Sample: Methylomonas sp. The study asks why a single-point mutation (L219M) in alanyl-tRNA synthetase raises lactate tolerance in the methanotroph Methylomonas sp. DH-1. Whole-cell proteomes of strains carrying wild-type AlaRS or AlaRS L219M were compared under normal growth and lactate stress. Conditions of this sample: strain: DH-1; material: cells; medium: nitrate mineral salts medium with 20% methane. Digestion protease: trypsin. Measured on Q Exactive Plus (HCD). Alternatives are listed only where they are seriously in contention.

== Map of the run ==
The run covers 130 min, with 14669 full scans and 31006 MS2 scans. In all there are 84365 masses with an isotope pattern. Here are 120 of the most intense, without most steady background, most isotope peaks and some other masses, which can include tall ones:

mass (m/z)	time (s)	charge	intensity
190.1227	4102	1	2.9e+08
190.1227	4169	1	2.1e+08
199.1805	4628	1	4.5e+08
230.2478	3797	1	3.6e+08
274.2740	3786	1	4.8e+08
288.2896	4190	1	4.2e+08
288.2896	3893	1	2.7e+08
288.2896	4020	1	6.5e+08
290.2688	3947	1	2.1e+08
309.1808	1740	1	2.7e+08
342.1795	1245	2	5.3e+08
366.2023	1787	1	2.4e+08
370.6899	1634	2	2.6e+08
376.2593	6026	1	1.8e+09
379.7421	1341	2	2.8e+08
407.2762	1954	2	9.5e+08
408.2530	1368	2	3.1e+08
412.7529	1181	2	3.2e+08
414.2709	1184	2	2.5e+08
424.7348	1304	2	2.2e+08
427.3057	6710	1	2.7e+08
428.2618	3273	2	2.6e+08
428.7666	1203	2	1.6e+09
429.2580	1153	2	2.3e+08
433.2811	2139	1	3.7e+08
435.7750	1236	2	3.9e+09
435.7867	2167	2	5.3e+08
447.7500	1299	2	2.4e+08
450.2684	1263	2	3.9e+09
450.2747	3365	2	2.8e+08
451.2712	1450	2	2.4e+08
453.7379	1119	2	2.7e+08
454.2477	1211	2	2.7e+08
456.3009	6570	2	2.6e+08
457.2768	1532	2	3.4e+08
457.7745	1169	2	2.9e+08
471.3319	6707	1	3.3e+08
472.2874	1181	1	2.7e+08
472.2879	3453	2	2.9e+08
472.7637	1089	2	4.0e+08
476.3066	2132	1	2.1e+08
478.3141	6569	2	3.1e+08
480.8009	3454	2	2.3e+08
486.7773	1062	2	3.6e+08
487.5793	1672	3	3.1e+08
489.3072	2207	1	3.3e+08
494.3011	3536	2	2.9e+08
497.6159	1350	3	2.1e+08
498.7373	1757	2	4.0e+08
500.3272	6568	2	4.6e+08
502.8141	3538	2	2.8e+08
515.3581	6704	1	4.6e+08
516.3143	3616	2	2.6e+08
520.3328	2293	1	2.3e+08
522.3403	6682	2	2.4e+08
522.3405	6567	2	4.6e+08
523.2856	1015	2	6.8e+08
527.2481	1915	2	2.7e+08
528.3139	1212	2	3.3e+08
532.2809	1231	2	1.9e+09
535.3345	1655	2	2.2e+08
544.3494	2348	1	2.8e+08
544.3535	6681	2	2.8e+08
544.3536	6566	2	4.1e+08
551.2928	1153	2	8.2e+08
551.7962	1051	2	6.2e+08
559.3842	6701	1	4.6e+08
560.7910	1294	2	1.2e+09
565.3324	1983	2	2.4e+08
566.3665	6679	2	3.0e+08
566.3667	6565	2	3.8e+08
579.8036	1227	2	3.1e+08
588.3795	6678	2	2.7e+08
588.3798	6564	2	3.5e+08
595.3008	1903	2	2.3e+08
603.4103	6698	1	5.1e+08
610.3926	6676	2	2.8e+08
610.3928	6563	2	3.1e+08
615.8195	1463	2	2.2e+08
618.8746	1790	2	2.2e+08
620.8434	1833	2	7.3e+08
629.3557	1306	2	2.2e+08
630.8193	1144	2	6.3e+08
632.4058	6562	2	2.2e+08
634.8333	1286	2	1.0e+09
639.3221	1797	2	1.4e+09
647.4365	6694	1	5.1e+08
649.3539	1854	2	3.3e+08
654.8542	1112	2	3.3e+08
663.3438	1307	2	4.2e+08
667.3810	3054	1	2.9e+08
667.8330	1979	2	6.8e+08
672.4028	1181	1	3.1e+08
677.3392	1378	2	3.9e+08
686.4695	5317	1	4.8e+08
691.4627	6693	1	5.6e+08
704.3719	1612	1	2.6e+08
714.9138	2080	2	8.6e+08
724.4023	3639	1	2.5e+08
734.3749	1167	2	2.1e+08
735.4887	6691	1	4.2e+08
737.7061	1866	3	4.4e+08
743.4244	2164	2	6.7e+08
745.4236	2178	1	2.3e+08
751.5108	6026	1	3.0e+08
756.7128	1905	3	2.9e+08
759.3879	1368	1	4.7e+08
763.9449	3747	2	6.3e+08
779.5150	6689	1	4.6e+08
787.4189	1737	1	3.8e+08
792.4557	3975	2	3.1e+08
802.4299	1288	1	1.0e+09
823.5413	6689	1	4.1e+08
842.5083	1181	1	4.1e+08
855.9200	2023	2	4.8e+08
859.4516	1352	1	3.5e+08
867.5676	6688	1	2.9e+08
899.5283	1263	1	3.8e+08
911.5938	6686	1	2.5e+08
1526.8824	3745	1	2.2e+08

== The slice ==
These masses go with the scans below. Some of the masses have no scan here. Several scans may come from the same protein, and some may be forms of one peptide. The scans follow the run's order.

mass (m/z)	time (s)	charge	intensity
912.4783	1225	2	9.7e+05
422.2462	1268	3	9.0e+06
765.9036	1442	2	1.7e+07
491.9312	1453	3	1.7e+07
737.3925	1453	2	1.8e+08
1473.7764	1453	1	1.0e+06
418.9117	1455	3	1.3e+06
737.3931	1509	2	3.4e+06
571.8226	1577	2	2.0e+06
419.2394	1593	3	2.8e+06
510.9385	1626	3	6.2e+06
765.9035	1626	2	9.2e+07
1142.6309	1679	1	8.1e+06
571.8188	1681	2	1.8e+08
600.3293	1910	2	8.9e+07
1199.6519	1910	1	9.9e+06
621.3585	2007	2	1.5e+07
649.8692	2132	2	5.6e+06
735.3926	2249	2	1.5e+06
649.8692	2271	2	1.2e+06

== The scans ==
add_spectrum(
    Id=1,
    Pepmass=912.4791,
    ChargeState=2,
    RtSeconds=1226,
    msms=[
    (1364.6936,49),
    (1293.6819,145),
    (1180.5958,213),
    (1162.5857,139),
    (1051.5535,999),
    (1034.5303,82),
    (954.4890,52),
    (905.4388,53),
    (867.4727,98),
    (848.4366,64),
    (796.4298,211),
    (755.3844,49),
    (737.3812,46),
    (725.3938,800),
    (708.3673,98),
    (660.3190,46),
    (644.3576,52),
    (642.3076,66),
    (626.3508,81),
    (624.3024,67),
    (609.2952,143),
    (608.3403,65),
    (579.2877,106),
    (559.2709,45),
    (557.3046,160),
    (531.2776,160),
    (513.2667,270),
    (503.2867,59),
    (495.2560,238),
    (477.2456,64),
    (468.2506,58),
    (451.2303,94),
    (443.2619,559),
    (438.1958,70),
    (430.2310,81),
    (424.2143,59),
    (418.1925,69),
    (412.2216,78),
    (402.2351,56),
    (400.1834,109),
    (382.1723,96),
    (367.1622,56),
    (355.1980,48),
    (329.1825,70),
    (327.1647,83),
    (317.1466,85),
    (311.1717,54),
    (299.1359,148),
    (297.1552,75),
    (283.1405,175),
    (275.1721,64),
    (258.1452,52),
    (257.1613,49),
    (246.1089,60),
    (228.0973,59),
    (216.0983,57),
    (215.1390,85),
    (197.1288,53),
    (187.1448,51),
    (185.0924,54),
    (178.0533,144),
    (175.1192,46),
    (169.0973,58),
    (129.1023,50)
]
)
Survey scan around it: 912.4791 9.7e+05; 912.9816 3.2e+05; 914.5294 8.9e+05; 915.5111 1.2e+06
Peak annotations: y1-H2O = 129.10; internal AP = 169.10; internal PS = 185.09; a2 = 187.14; b2-H2O = 197.13; b2 = 215.14; internal GSA = 216.10; internal TGS-H2O = 228.10; internal TGS = 246.11; y2-H2O = 257.16; y2-NH3 = 258.15; y2 = 275.17; internal PAN = 283.14; internal PAQ = 297.16; internal AAPA = 311.17; internal TGSA = 317.15; internal PSAA = 327.16; y3-NH3 = 329.18; b4-H2O = 355.20; y4 = 443.26; internal PANPA = 451.23; internal PSAAPA = 495.26; b6-H2O = 513.27; b6 = 531.28; y5 = 557.30; internal PANPAQ = 579.29; b7-H2O = 626.35; b7 = 644.36; y7-NH3 = 708.37; y7 = 725.39; y8 = 796.43; y9 = 867.47; y11-NH3 = 1034.53; y11 = 1051.55; y12-H2O = 1162.59; y12 = 1180.60; y13 = 1293.68
Assignment: LTTGSAIEPSAAPANPAQK
Confidence: confident

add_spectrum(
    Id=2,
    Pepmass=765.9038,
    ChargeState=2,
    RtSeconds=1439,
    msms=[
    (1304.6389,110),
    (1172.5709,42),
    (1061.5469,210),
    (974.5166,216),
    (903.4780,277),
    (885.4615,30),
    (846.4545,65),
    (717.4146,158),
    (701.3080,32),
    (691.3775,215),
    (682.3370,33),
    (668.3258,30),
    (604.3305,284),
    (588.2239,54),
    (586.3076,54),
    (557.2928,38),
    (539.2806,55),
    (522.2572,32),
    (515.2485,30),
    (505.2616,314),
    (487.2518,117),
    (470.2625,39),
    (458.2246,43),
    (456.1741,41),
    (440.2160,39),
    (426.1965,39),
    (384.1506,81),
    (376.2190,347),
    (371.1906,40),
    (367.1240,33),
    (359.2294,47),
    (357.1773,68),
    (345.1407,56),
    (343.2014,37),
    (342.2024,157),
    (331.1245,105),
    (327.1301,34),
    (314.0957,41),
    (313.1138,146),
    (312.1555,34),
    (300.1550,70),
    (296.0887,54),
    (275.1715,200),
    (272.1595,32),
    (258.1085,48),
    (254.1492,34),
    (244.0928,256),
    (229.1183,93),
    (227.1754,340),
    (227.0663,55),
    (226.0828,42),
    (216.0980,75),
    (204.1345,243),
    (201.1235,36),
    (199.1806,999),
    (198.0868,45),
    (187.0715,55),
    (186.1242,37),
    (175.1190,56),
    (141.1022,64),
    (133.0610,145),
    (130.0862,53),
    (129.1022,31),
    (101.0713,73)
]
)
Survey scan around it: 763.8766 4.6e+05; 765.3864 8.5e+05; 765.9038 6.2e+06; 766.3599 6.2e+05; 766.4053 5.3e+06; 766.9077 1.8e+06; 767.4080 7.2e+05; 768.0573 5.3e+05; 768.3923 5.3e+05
Peak annotations: -
Assignment: no peptide assigned

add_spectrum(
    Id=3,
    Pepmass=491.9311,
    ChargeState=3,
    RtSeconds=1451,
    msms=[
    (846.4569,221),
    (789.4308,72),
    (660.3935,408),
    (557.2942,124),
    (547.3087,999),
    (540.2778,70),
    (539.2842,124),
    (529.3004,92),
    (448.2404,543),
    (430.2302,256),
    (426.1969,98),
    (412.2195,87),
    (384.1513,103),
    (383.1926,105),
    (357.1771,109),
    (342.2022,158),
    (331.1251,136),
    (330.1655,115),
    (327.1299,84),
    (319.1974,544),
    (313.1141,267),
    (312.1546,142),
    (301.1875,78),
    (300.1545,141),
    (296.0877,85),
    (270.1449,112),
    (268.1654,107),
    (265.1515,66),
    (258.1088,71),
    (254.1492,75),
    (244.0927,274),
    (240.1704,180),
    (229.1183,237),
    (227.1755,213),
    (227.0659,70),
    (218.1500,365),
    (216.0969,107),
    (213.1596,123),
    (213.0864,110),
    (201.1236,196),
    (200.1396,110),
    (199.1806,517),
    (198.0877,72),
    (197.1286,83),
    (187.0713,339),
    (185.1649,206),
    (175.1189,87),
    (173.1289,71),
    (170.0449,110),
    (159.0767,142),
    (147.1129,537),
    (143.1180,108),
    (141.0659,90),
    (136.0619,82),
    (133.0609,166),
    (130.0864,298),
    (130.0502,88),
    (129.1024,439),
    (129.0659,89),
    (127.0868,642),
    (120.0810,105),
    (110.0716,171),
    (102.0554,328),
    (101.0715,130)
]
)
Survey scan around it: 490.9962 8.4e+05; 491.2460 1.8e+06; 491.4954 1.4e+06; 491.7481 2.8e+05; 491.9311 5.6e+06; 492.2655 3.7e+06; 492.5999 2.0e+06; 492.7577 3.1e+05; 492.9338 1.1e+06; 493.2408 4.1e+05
Peak annotations: Imm-Q = 101.07; Imm-E = 102.06; internal AG = 129.07; y1-H2O = 129.10; y1-NH3 = 130.09; internal SA-H2O = 141.07; y1 = 147.11; internal SA = 159.08; internal IV-CO = 185.16; internal GE = 187.07; internal QS-H2O = 198.09; a2 = 199.18; y2-H2O = 200.14; y2-NH3 = 201.12; internal IV = 213.16; internal QS = 216.10; y2 = 218.15; b2 = 227.18; internal ID = 229.12; internal DQ = 244.09; internal AGE = 258.11; y5-H2O++ = 265.15; internal GEI = 300.15; y3-H2O = 301.19; internal VET-H2O = 312.15; internal DQS-H2O = 313.11; y3 = 319.20; internal VET = 330.17; internal DQS = 331.13; b3 = 342.20; internal IDQ = 357.18; y4-H2O = 430.23; y4 = 448.24; y5-H2O = 529.30; b5-H2O = 539.28; y5 = 547.31; b5 = 557.29; y6 = 660.39; y7 = 789.43; y8 = 846.46
Assignment: LIDQSAGEIVETAK
Confidence: confident

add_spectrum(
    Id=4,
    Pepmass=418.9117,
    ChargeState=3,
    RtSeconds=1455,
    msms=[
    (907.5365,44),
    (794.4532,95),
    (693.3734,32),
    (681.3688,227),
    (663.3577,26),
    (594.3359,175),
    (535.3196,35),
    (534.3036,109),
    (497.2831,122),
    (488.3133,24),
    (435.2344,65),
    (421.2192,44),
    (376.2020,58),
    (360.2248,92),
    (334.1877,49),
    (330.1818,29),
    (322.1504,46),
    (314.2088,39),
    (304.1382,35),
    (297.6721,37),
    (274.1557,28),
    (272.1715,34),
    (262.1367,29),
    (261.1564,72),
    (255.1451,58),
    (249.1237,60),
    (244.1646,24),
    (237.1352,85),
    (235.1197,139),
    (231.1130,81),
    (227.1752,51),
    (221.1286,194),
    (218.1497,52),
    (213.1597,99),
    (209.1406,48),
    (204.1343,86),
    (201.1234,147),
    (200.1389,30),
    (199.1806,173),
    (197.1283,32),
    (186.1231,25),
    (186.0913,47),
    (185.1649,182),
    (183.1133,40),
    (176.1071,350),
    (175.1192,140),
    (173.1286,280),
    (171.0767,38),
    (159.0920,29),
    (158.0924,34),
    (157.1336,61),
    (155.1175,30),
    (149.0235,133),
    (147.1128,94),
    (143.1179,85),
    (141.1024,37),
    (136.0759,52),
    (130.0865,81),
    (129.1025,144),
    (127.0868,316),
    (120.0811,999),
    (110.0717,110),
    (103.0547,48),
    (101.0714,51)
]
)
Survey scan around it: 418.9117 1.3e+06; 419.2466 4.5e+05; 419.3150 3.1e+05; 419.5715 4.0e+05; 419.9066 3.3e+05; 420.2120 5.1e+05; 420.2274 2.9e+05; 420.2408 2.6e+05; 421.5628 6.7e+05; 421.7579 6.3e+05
Peak annotations: Imm-H = 110.07; Imm-F = 120.08; y1-H2O = 129.10; y1-NH3 = 130.09; y1 = 147.11; internal TV-CO = 173.13; internal TV-H2O = 183.11; internal VL-CO = 185.16; internal LI-CO = 199.18; internal TV = 201.12; internal HV-CO = 209.14; internal VL = 213.16; a2 = 221.13; internal LI = 227.18; b2-H2O = 231.11; internal PH = 235.12; internal HV = 237.14; b2 = 249.12; y2 = 261.16; y5++ = 297.67; internal SPH-H2O = 304.14; internal TVL = 314.21; internal SPH = 322.15; b3-H2O = 330.18; internal PHV = 334.19; y3 = 360.22; internal SPHV = 421.22; internal ISPH = 435.23; y4 = 497.28; y5 = 594.34; y6-H2O = 663.36; y6 = 681.37; y7 = 794.45; y8 = 907.54
Assignment: FTVLISPHVNK
Confidence: confident

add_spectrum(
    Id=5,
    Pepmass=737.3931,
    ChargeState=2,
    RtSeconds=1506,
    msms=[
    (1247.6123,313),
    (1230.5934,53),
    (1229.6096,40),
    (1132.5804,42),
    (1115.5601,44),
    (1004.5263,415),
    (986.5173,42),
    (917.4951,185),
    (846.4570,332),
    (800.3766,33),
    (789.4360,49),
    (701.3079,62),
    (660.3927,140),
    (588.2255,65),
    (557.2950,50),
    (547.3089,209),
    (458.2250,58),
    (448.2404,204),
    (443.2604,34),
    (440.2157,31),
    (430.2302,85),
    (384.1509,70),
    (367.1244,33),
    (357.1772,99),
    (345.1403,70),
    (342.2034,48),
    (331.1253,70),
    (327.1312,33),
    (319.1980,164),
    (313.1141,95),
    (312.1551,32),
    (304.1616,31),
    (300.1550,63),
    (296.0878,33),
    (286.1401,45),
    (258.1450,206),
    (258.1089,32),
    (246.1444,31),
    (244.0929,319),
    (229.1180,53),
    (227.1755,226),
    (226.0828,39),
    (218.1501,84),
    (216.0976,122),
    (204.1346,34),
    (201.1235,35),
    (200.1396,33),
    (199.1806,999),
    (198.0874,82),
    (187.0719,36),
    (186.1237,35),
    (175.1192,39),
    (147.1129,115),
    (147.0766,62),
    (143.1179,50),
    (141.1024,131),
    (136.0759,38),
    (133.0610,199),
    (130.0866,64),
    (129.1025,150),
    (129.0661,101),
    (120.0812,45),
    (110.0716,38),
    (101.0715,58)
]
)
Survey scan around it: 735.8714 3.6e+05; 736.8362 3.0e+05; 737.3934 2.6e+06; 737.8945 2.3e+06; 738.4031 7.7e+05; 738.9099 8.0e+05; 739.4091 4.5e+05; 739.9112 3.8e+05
The same neutral mass as scan 3, in a different charge state. Recurring here: that scan's y1, y2, y3, y4, y5, y6, y7 and y8.
Peak annotations: Imm-Q = 101.07; internal AG = 129.07; y1-H2O = 129.10; y1-NH3 = 130.09; y1 = 147.11; internal GE = 187.07; internal QS-H2O = 198.09; a2 = 199.18; y2-H2O = 200.14; y2-NH3 = 201.12; internal QS = 216.10; y2 = 218.15; b2 = 227.18; internal ID = 229.12; internal DQ = 244.09; internal AGE = 258.11; internal GEI = 300.16; internal DQS-H2O = 313.11; y3 = 319.20; internal DQS = 331.13; b3 = 342.20; internal SAGE = 345.14; internal IDQ = 357.18; y4-H2O = 430.23; y4 = 448.24; y5 = 547.31; b5 = 557.30; y6 = 660.39; y7 = 789.44; y8 = 846.46; y9 = 917.50; y10-H2O = 986.52; y10 = 1004.53; y11-NH3 = 1115.56; y11 = 1132.58; y12-H2O = 1229.61; y12-NH3 = 1230.59; y12 = 1247.61
Assignment: LIDQSAGEIVETAK
Confidence: confident

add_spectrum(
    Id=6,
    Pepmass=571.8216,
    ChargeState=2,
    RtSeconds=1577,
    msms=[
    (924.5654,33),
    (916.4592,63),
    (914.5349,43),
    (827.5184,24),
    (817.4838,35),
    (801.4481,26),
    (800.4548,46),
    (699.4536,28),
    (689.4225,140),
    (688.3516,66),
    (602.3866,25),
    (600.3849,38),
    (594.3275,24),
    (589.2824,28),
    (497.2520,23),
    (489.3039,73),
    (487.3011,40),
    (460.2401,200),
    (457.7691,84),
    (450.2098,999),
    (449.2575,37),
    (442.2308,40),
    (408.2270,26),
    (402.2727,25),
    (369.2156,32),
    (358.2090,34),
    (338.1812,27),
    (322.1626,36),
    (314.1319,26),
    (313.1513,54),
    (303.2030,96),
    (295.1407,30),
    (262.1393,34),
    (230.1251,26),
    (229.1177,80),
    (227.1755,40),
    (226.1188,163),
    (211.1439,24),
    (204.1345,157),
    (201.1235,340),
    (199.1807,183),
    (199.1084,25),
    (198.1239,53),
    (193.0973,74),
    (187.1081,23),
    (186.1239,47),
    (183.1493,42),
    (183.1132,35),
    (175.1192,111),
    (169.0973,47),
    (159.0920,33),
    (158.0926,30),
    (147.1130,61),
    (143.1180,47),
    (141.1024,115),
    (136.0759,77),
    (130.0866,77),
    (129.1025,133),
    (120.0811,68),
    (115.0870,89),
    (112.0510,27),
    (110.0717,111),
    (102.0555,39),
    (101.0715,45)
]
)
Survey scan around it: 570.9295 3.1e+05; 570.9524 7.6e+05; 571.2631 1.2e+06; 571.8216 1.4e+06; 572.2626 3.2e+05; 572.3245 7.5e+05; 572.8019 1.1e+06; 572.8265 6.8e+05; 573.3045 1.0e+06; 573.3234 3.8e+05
Peak annotations: Imm-E = 102.06; y1-H2O = 129.10; y1-NH3 = 130.09; y1 = 147.11; a2 = 199.18; b2 = 227.18; y2 = 262.14; y4-H2O = 442.23; y4 = 460.24; y5 = 589.28; y6 = 688.35; y8 = 916.46
Assignment: LLDIVEPTDK
Confidence: confident

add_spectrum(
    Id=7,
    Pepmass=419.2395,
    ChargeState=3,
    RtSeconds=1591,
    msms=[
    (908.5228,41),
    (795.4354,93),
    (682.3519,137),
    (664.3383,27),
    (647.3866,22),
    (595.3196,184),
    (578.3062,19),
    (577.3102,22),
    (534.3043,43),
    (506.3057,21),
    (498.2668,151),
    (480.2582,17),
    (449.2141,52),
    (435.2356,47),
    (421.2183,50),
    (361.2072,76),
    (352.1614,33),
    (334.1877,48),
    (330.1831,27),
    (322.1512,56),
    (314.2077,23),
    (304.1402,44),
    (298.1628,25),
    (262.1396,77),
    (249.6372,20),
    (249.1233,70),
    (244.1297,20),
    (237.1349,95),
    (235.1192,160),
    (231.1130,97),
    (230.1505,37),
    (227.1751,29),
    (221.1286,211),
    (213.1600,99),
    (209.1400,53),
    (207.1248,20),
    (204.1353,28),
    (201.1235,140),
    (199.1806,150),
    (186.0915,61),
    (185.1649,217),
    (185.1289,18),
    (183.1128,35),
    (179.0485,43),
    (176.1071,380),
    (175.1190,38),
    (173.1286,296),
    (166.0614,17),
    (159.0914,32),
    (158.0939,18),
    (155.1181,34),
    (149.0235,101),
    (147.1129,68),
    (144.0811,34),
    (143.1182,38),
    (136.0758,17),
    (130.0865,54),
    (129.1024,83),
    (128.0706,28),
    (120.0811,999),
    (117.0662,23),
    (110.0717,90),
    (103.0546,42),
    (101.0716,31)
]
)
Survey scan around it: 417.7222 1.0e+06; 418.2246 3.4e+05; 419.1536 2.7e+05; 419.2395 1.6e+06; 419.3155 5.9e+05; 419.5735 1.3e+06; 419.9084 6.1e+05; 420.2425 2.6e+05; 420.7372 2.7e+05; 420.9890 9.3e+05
Relative to scan 4, the neutral mass is about 0.98 Da heavier. Recurring here: scan 4's b2 and y1. Shifted by that mass, divided by the ion's charge: scan 4's y2 to 262.14, y3 to 361.21, y4 to 498.27, y5 to 595.32, y5++ to 298.16.
Peak annotations: Imm-H = 110.07; Imm-F = 120.08; y1-H2O = 129.10; y1-NH3 = 130.09; y1 = 147.11; internal TV-CO = 173.13; internal TV-H2O = 183.11; internal VL-CO = 185.16; internal LI-CO = 199.18; internal TV = 201.12; internal PH-CO = 207.12; internal HV-CO = 209.14; internal VL = 213.16; a2 = 221.13; internal LI = 227.18; b2-H2O = 231.11; internal PH = 235.12; internal HV = 237.13; y2-H2O = 244.13; b2 = 249.12; y4++ = 249.64; y2 = 262.14; y5++ = 298.16; internal SPH-H2O = 304.14; internal TVL = 314.21; internal SPH = 322.15; b3-H2O = 330.18; internal PHV = 334.19; internal HVN[Deamidated] = 352.16; y3 = 361.21; internal SPHV = 421.22; internal ISPH = 435.24; internal PHVN[Deamidated] = 449.21; y4-H2O = 480.26; y4 = 498.27; y5 = 595.32; y6-H2O = 664.34; y6 = 682.35; y7 = 795.44; y8 = 908.52
Assignment: FTVLISPHVN[Deamidated]K
Confidence: confident

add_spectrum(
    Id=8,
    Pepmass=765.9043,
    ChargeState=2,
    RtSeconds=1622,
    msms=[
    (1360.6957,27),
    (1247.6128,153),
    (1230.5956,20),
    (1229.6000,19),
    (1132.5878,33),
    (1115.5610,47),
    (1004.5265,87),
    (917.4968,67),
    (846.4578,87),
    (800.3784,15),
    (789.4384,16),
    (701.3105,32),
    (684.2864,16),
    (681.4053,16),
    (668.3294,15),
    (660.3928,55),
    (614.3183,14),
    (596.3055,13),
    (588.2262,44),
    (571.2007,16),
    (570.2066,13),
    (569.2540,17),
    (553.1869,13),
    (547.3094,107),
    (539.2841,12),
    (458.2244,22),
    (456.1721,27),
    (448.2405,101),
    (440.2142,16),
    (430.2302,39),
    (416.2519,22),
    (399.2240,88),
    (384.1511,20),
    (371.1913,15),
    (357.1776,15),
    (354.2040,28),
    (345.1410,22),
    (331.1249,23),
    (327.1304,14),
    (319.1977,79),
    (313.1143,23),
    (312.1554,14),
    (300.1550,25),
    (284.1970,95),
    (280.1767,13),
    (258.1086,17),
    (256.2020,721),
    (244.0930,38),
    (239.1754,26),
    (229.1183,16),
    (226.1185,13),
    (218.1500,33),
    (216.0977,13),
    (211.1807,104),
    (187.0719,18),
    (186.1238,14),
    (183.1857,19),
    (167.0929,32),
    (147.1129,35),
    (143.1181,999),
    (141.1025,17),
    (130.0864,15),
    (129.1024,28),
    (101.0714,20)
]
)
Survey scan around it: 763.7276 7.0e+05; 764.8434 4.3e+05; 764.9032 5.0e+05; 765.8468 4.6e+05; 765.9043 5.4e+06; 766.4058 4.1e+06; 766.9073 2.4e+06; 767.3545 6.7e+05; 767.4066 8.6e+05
Relative to scan 5, this peptide measures about 57.02 Da heavier. Shared peaks include that scan's y5, y6, y7, y8, y9, y10, y11 and y12. Moved by the same mass: that scan's b2 to 284.20, b3 to 399.22, b5 to 614.32.
Peak annotations: Imm-Q = 101.07; y1-H2O = 129.10; y1-NH3 = 130.09; a1 = 143.12; y1 = 147.11; internal GE = 187.07; internal QS = 216.10; y2 = 218.15; internal ID = 229.12; internal DQ = 244.09; a2 = 256.20; internal AGE = 258.11; b2 = 284.20; internal GEI = 300.16; internal DQS-H2O = 313.11; y3 = 319.20; internal DQS = 331.12; internal SAGE = 345.14; internal IDQ = 357.18; internal AGEI = 371.19; b3 = 399.22; y4-H2O = 430.23; y4 = 448.24; y5 = 547.31; b5-H2O = 596.31; b5 = 614.32; y6 = 660.39; b6-NH3 = 668.33; y7 = 789.44; y8 = 846.46; y9 = 917.50; y10 = 1004.53; y11-NH3 = 1115.56; y11 = 1132.59; y12-H2O = 1229.60; y12-NH3 = 1230.60; y12 = 1247.61; y13 = 1360.70
Assignment: [Carbamidomethyl]-LIDQSAGEIVETAK
Confidence: leaning

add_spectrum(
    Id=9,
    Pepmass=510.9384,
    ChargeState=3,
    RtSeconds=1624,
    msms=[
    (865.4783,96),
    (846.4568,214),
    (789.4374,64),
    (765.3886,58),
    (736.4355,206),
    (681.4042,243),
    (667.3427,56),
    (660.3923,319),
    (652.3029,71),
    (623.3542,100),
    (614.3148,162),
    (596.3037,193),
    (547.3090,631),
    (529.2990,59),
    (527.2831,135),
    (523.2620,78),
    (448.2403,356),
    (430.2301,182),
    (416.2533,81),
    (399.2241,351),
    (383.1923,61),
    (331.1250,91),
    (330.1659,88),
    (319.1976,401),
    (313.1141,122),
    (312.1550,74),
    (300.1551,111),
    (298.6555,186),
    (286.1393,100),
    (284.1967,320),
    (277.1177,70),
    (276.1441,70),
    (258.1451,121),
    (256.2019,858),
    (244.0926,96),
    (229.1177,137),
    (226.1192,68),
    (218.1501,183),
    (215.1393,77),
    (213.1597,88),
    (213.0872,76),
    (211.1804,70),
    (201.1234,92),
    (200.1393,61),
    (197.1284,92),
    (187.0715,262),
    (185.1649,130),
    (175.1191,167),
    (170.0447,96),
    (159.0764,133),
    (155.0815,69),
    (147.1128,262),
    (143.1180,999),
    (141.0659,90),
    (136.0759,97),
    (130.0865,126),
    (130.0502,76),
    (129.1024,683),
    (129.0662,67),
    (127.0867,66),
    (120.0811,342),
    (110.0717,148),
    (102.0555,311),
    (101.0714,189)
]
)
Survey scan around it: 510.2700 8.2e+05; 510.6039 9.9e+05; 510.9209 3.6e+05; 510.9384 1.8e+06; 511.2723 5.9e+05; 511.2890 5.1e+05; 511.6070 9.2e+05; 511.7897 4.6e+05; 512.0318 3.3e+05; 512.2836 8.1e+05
Relative to scan 5, this peptide measures about 57.02 Da heavier. The peaks in common include scan 5's y1, y2, y3, y4, y5, y6, y7 and y8. Shifted by that mass: scan 5's b2 to 284.20, b3 to 399.22, b5 to 614.31.
Peak annotations: Imm-Q = 101.07; Imm-E = 102.06; internal AG = 129.07; y1-H2O = 129.10; y1-NH3 = 130.09; internal SA-H2O = 141.07; a1 = 143.12; y1 = 147.11; internal SA = 159.08; internal IV-CO = 185.16; internal GE = 187.07; y2-H2O = 200.14; y2-NH3 = 201.12; internal IV = 213.16; y2 = 218.15; internal ID = 229.12; internal DQ = 244.09; a2 = 256.20; b2 = 284.20; internal GEI = 300.16; internal VET-H2O = 312.16; internal DQS-H2O = 313.11; y3 = 319.20; internal VET = 330.17; internal DQS = 331.13; b3 = 399.22; y4-H2O = 430.23; y4 = 448.24; b4 = 527.28; y5-H2O = 529.30; y5 = 547.31; b5-H2O = 596.30; b5 = 614.31; y6 = 660.39; b6-H2O = 667.34; y7 = 789.44; y8 = 846.46
Assignment: [Carbamidomethyl]-LIDQSAGEIVETAK
Confidence: leaning

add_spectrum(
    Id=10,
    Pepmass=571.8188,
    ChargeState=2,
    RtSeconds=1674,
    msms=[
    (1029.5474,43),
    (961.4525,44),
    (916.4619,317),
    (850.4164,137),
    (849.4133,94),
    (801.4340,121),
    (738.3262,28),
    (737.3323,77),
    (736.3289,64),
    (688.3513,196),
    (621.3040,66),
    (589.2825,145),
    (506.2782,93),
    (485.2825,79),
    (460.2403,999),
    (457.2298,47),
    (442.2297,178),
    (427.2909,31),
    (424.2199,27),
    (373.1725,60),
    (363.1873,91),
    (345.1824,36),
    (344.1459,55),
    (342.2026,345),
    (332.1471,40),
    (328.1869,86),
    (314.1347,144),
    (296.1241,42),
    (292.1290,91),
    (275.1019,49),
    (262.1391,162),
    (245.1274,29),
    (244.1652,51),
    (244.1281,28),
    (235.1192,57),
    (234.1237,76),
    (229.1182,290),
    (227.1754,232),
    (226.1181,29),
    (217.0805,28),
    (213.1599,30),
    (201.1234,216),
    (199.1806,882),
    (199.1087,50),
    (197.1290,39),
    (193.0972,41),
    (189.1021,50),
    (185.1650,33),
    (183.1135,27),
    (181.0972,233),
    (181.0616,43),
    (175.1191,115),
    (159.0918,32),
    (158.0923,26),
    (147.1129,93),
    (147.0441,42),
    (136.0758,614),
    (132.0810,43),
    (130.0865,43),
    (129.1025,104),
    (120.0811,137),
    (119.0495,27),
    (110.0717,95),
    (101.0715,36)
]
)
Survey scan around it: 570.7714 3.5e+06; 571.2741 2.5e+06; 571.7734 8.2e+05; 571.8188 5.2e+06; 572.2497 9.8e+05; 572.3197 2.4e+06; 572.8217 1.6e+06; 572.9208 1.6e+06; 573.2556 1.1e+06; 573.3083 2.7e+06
The same precursor as scan 6, but 2 min later. Recurring here: that scan's b2, y1, y2, y4, y5, y6 and y8.
Peak annotations: y1-H2O = 129.10; y1-NH3 = 130.09; y1 = 147.11; internal PT-H2O = 181.10; internal IV-CO = 185.17; internal PT = 199.11; a2 = 199.18; internal LD-CO = 201.12; internal IV = 213.16; internal TD = 217.08; b2 = 227.18; internal LD = 229.12; y2-H2O = 244.13; y2 = 262.14; internal PTD-H2O = 296.12; internal PTD = 314.13; internal DIV = 328.19; b3 = 342.20; y3 = 363.19; y4-H2O = 442.23; internal DIVE = 457.23; y4 = 460.24; y5 = 589.28; y6 = 688.35; y7 = 801.43; y8 = 916.46; y9 = 1029.55
Assignment: LLDIVEPTDK
Confidence: confident
Probably mixed in: YQIDDLMSR [z=2] - y1 = 175.12; b2 = 292.13; y4 = 506.28; y5 = 621.30; y6 = 736.33; y7 = 849.41

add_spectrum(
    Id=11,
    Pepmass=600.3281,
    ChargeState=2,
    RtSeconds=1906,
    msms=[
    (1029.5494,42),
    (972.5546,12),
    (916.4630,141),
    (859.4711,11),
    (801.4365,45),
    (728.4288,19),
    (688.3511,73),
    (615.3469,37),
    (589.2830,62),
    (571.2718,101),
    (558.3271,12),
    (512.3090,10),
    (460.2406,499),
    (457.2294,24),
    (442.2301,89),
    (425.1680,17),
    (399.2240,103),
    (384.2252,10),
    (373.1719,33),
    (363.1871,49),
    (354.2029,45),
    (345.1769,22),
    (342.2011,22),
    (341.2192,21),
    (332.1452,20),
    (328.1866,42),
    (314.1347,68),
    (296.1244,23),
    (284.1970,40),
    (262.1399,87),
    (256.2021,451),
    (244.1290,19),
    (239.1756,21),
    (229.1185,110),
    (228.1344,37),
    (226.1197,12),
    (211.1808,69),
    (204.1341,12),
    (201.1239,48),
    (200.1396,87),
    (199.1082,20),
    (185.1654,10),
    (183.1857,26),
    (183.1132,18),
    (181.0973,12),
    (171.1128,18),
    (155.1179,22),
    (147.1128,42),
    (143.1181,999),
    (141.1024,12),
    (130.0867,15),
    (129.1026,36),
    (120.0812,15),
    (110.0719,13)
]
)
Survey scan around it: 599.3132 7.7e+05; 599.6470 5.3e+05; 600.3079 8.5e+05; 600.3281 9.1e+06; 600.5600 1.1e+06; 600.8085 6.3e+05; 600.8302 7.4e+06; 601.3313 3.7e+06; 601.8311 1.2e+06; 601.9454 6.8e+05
Relative to scan 6, the neutral mass is about 57.01 Da heavier. The peaks in common include scan 6's y1, y2, y4, y5, y6 and y8. Moved by the same mass: that scan's b2 to 284.20.
Peak annotations: y1-H2O = 129.10; y1-NH3 = 130.09; a1 = 143.12; y1 = 147.11; b1 = 171.11; internal PT-H2O = 181.10; internal PT = 199.11; internal LD-CO = 201.12; internal LD = 229.12; y2-H2O = 244.13; a2 = 256.20; y2 = 262.14; b2 = 284.20; internal PTD-H2O = 296.12; internal PTD = 314.13; internal DIV = 328.19; internal LDI = 342.20; y3-H2O = 345.18; y3 = 363.19; b3 = 399.22; y4-H2O = 442.23; internal DIVE = 457.23; y4 = 460.24; b4 = 512.31; y5-H2O = 571.27; y5 = 589.28; y6 = 688.35; y7 = 801.44; y8 = 916.46; y9 = 1029.55
Assignment: [Carbamidomethyl]-LLDIVEPTDK
Confidence: fairly confident

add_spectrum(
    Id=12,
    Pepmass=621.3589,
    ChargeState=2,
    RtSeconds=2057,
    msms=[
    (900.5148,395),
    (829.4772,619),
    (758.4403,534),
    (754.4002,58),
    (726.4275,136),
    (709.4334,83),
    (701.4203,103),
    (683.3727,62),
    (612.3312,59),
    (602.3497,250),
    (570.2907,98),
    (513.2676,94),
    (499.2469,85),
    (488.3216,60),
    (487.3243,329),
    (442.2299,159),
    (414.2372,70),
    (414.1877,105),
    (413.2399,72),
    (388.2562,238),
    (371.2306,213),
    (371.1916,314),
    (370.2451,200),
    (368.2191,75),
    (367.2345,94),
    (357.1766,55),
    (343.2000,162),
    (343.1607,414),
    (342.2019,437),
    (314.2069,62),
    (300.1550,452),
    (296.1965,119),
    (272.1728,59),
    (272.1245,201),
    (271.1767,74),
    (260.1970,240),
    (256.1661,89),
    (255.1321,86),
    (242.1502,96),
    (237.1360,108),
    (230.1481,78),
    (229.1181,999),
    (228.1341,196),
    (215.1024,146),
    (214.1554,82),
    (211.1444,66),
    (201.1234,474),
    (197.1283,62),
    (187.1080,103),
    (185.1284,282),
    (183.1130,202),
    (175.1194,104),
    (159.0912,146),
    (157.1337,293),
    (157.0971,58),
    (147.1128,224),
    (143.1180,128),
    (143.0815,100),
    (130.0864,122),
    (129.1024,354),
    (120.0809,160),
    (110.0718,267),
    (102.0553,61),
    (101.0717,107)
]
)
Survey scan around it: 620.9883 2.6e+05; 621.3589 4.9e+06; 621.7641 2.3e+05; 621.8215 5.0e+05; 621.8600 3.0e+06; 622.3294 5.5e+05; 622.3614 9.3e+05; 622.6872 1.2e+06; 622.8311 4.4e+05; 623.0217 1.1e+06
Peak annotations: Imm-Q = 101.07; y1-H2O = 129.10; y1-NH3 = 130.09; internal AA = 143.08; y1 = 147.11; internal GV = 157.10; internal LA-CO = 157.13; internal LA = 185.13; internal VD-CO = 187.11; a2 = 201.12; internal QI-CO = 214.16; internal VD = 215.10; internal VQ = 228.13; b2 = 229.12; internal QI = 242.15; internal LAA = 256.17; y2 = 260.20; internal GVD = 272.12; internal DLA = 300.16; a3 = 314.21; b3 = 342.20; internal DVQ = 343.16; y3-H2O = 370.25; internal DLAA = 371.19; y3-NH3 = 371.23; y3 = 388.26; b4 = 413.24; internal VDVQ = 442.23; y4 = 487.32; y5 = 602.35; y6 = 701.42; y7 = 758.44; y8 = 829.48; y9 = 900.51
Assignment: LDLAAGVDVQIK
Confidence: confident

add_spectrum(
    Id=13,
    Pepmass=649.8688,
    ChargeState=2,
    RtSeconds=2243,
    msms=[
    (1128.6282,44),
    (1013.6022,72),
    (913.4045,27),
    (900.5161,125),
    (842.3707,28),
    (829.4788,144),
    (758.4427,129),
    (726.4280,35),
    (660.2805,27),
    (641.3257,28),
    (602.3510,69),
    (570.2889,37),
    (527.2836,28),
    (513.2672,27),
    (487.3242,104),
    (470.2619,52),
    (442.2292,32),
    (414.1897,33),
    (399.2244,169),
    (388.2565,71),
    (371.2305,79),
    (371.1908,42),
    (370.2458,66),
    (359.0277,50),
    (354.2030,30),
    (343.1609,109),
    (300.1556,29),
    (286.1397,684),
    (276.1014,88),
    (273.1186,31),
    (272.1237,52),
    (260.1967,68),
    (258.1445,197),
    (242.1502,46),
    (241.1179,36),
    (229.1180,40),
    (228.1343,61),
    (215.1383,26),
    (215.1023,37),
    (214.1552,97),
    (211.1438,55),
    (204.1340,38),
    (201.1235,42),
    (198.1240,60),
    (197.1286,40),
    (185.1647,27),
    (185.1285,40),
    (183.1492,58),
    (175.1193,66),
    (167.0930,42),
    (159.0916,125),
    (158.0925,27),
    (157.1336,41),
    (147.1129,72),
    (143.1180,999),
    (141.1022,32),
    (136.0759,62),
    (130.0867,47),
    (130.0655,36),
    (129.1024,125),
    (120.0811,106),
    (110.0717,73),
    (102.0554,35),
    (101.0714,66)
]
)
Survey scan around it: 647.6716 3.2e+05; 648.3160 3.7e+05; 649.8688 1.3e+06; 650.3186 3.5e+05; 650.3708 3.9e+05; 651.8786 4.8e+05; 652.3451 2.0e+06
Compared with scan 12, the neutral mass is about 57.02 Da heavier. Shared peaks include scan 12's y1, y2, y3, y4, y5, y7, y8 and y9. Shifted by that mass: that scan's b2 to 286.14, b3 to 399.22, b4 to 470.26.
Peak annotations: Imm-Q = 101.07; y1-H2O = 129.10; y1-NH3 = 130.09; a1 = 143.12; y1 = 147.11; internal LA-CO = 157.13; internal LA = 185.13; internal DL-CO = 201.12; internal QI-CO = 214.16; internal VD = 215.10; internal VQ = 228.13; internal DL = 229.12; internal QI = 242.15; a2 = 258.14; y2 = 260.20; internal GVD = 272.12; b2 = 286.14; internal DLA = 300.16; internal DVQ = 343.16; y3-H2O = 370.25; internal DLAA = 371.19; a3 = 371.23; y3 = 388.26; b3 = 399.22; internal VDVQ = 442.23; b4 = 470.26; y4 = 487.32; y5 = 602.35; y7 = 758.44; y8 = 829.48; y9 = 900.52; y10 = 1013.60; y11 = 1128.63
Assignment: [Carbamidomethyl]-LDLAAGVDVQIK
Confidence: fairly confident

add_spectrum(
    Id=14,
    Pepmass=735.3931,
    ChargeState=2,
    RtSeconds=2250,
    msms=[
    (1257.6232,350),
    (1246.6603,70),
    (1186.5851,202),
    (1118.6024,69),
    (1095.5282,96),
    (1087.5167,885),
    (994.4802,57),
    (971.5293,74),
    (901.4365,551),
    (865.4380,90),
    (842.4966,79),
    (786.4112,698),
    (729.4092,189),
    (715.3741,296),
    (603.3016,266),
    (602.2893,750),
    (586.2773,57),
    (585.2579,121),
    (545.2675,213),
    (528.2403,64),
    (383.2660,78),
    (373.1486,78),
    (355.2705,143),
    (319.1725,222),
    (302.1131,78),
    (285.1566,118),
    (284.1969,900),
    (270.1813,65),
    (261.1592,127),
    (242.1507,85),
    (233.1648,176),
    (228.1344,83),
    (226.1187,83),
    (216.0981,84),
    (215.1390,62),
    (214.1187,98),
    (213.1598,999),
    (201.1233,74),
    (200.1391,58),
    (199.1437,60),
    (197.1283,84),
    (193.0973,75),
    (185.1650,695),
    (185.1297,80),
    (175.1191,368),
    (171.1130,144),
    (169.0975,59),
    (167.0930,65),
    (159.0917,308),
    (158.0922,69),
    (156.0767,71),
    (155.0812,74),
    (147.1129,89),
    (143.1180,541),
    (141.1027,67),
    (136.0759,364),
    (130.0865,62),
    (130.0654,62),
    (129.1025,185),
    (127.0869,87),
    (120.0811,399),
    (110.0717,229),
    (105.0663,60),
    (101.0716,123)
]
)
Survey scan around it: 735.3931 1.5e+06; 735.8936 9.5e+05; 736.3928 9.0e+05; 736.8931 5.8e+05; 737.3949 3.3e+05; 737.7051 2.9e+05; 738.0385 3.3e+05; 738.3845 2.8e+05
Peak annotations: internal GP-CO = 127.09; internal VA-CO = 143.12; internal GP = 155.08; y1-NH3 = 158.09; Imm-W = 159.09; internal VA = 171.11; y1 = 175.12; internal AL = 185.13; a2 = 185.17; b2 = 213.16; internal ALG = 242.15; internal VAV = 270.18; b3 = 284.20; internal WD = 302.11; y3 = 319.17; a4 = 355.27; internal WDA = 373.15; b4 = 383.27; y5-NH3 = 528.24; y5 = 545.27; y6-NH3 = 585.26; y6 = 602.29; y7 = 715.37; y8 = 786.41; y9 = 901.44; y10 = 1087.52; y11 = 1186.59; y12 = 1257.62
Assignment: LVAVWDALGPEGSR
Confidence: confident

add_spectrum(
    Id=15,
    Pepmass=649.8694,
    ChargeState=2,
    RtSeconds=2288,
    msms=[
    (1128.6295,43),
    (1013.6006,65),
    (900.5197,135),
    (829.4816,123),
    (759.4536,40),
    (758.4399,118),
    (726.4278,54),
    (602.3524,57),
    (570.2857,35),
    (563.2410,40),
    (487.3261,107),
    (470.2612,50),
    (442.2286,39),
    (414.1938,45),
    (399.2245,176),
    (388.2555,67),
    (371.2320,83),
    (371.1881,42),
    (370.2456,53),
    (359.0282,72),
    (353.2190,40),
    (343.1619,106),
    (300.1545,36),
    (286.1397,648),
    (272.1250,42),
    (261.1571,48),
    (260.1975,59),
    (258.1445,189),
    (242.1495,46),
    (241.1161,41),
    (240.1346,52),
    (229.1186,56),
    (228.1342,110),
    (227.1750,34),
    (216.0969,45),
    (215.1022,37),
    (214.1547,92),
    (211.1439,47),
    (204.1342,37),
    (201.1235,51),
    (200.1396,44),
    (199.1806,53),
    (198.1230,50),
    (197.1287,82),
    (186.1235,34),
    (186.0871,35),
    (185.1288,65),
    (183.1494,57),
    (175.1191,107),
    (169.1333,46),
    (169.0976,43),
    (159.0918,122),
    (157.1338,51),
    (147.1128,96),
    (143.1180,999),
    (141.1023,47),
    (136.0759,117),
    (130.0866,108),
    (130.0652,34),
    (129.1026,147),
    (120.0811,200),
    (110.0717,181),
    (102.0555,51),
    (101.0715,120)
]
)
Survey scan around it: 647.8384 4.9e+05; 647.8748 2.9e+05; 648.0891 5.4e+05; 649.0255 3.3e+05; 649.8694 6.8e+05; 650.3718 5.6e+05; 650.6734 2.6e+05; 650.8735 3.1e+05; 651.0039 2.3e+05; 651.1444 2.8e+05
The same precursor as scan 13. The peaks in common include scan 13's y3, y4, y5, y7, y8, y9, y10 and y11.
Peak annotations: Imm-Q = 101.07; y1-H2O = 129.10; y1-NH3 = 130.09; a1 = 143.12; y1 = 147.11; internal LA-CO = 157.13; internal LA = 185.13; internal VQ-CO = 200.14; internal DL-CO = 201.12; internal QI-CO = 214.15; internal VD = 215.10; internal VQ = 228.13; internal DL = 229.12; internal QI = 242.15; a2 = 258.14; y2 = 260.20; internal GVD = 272.13; b2 = 286.14; internal DLA = 300.15; internal DVQ = 343.16; y3-H2O = 370.25; a3 = 371.23; y3 = 388.26; b3 = 399.22; internal VDVQ = 442.23; b4 = 470.26; y4 = 487.33; y5 = 602.35; y7 = 758.44; y8 = 829.48; y9 = 900.52; y10 = 1013.60; y11 = 1128.63
Assignment: [Carbamidomethyl]-LDLAAGVDVQIK
Confidence: fairly confident

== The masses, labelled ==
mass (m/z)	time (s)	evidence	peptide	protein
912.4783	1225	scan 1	LTTGSAIEPSAAPANPAQK	Biopolymer transport protein ExbB (A0A291IFL2)
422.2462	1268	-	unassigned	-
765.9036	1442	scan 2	unassigned	-
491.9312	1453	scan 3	LIDQSAGEIVETAK	rpsJ
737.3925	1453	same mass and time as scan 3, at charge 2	LIDQSAGEIVETAK	rpsJ
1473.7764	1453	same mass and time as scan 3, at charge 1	LIDQSAGEIVETAK	rpsJ
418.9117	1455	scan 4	FTVLISPHVNK	rpsJ
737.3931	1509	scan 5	LIDQSAGEIVETAK	rpsJ
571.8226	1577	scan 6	LLDIVEPTDK	rpsJ
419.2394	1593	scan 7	FTVLISPHVN[Deamidated]K	rpsJ
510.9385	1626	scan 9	[Carbamidomethyl]-LIDQSAGEIVETAK (uncertain)	rpsJ, if the peptide is right
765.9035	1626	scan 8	[Carbamidomethyl]-LIDQSAGEIVETAK (uncertain)	rpsJ, if the peptide is right
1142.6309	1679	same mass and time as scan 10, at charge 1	LLDIVEPTDK	rpsJ
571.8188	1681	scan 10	LLDIVEPTDK	rpsJ
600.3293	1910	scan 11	[Carbamidomethyl]-LLDIVEPTDK	rpsJ
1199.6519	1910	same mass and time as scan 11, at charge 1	[Carbamidomethyl]-LLDIVEPTDK	rpsJ
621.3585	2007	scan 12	LDLAAGVDVQIK	rpsJ
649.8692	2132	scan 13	[Carbamidomethyl]-LDLAAGVDVQIK	rpsJ
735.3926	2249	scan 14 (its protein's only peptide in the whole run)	LVAVWDALGPEGSR	exo-alpha-sialidase (A0A291IED7) (rests on one peptide)
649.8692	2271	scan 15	[Carbamidomethyl]-LDLAAGVDVQIK	rpsJ

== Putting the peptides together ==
- Scans 3, 4, 5, 6, 7, 10, 11, 12, 13 and 15: 4 peptides of Small ribosomal subunit protein uS10 (rpsJ, A0A177LUR7, Methylomonas methanica). These scans cover residues 17-30, 49-59, 73-82 and 90-101 of its 103 residues. Scans 8 and 9 may belong here too.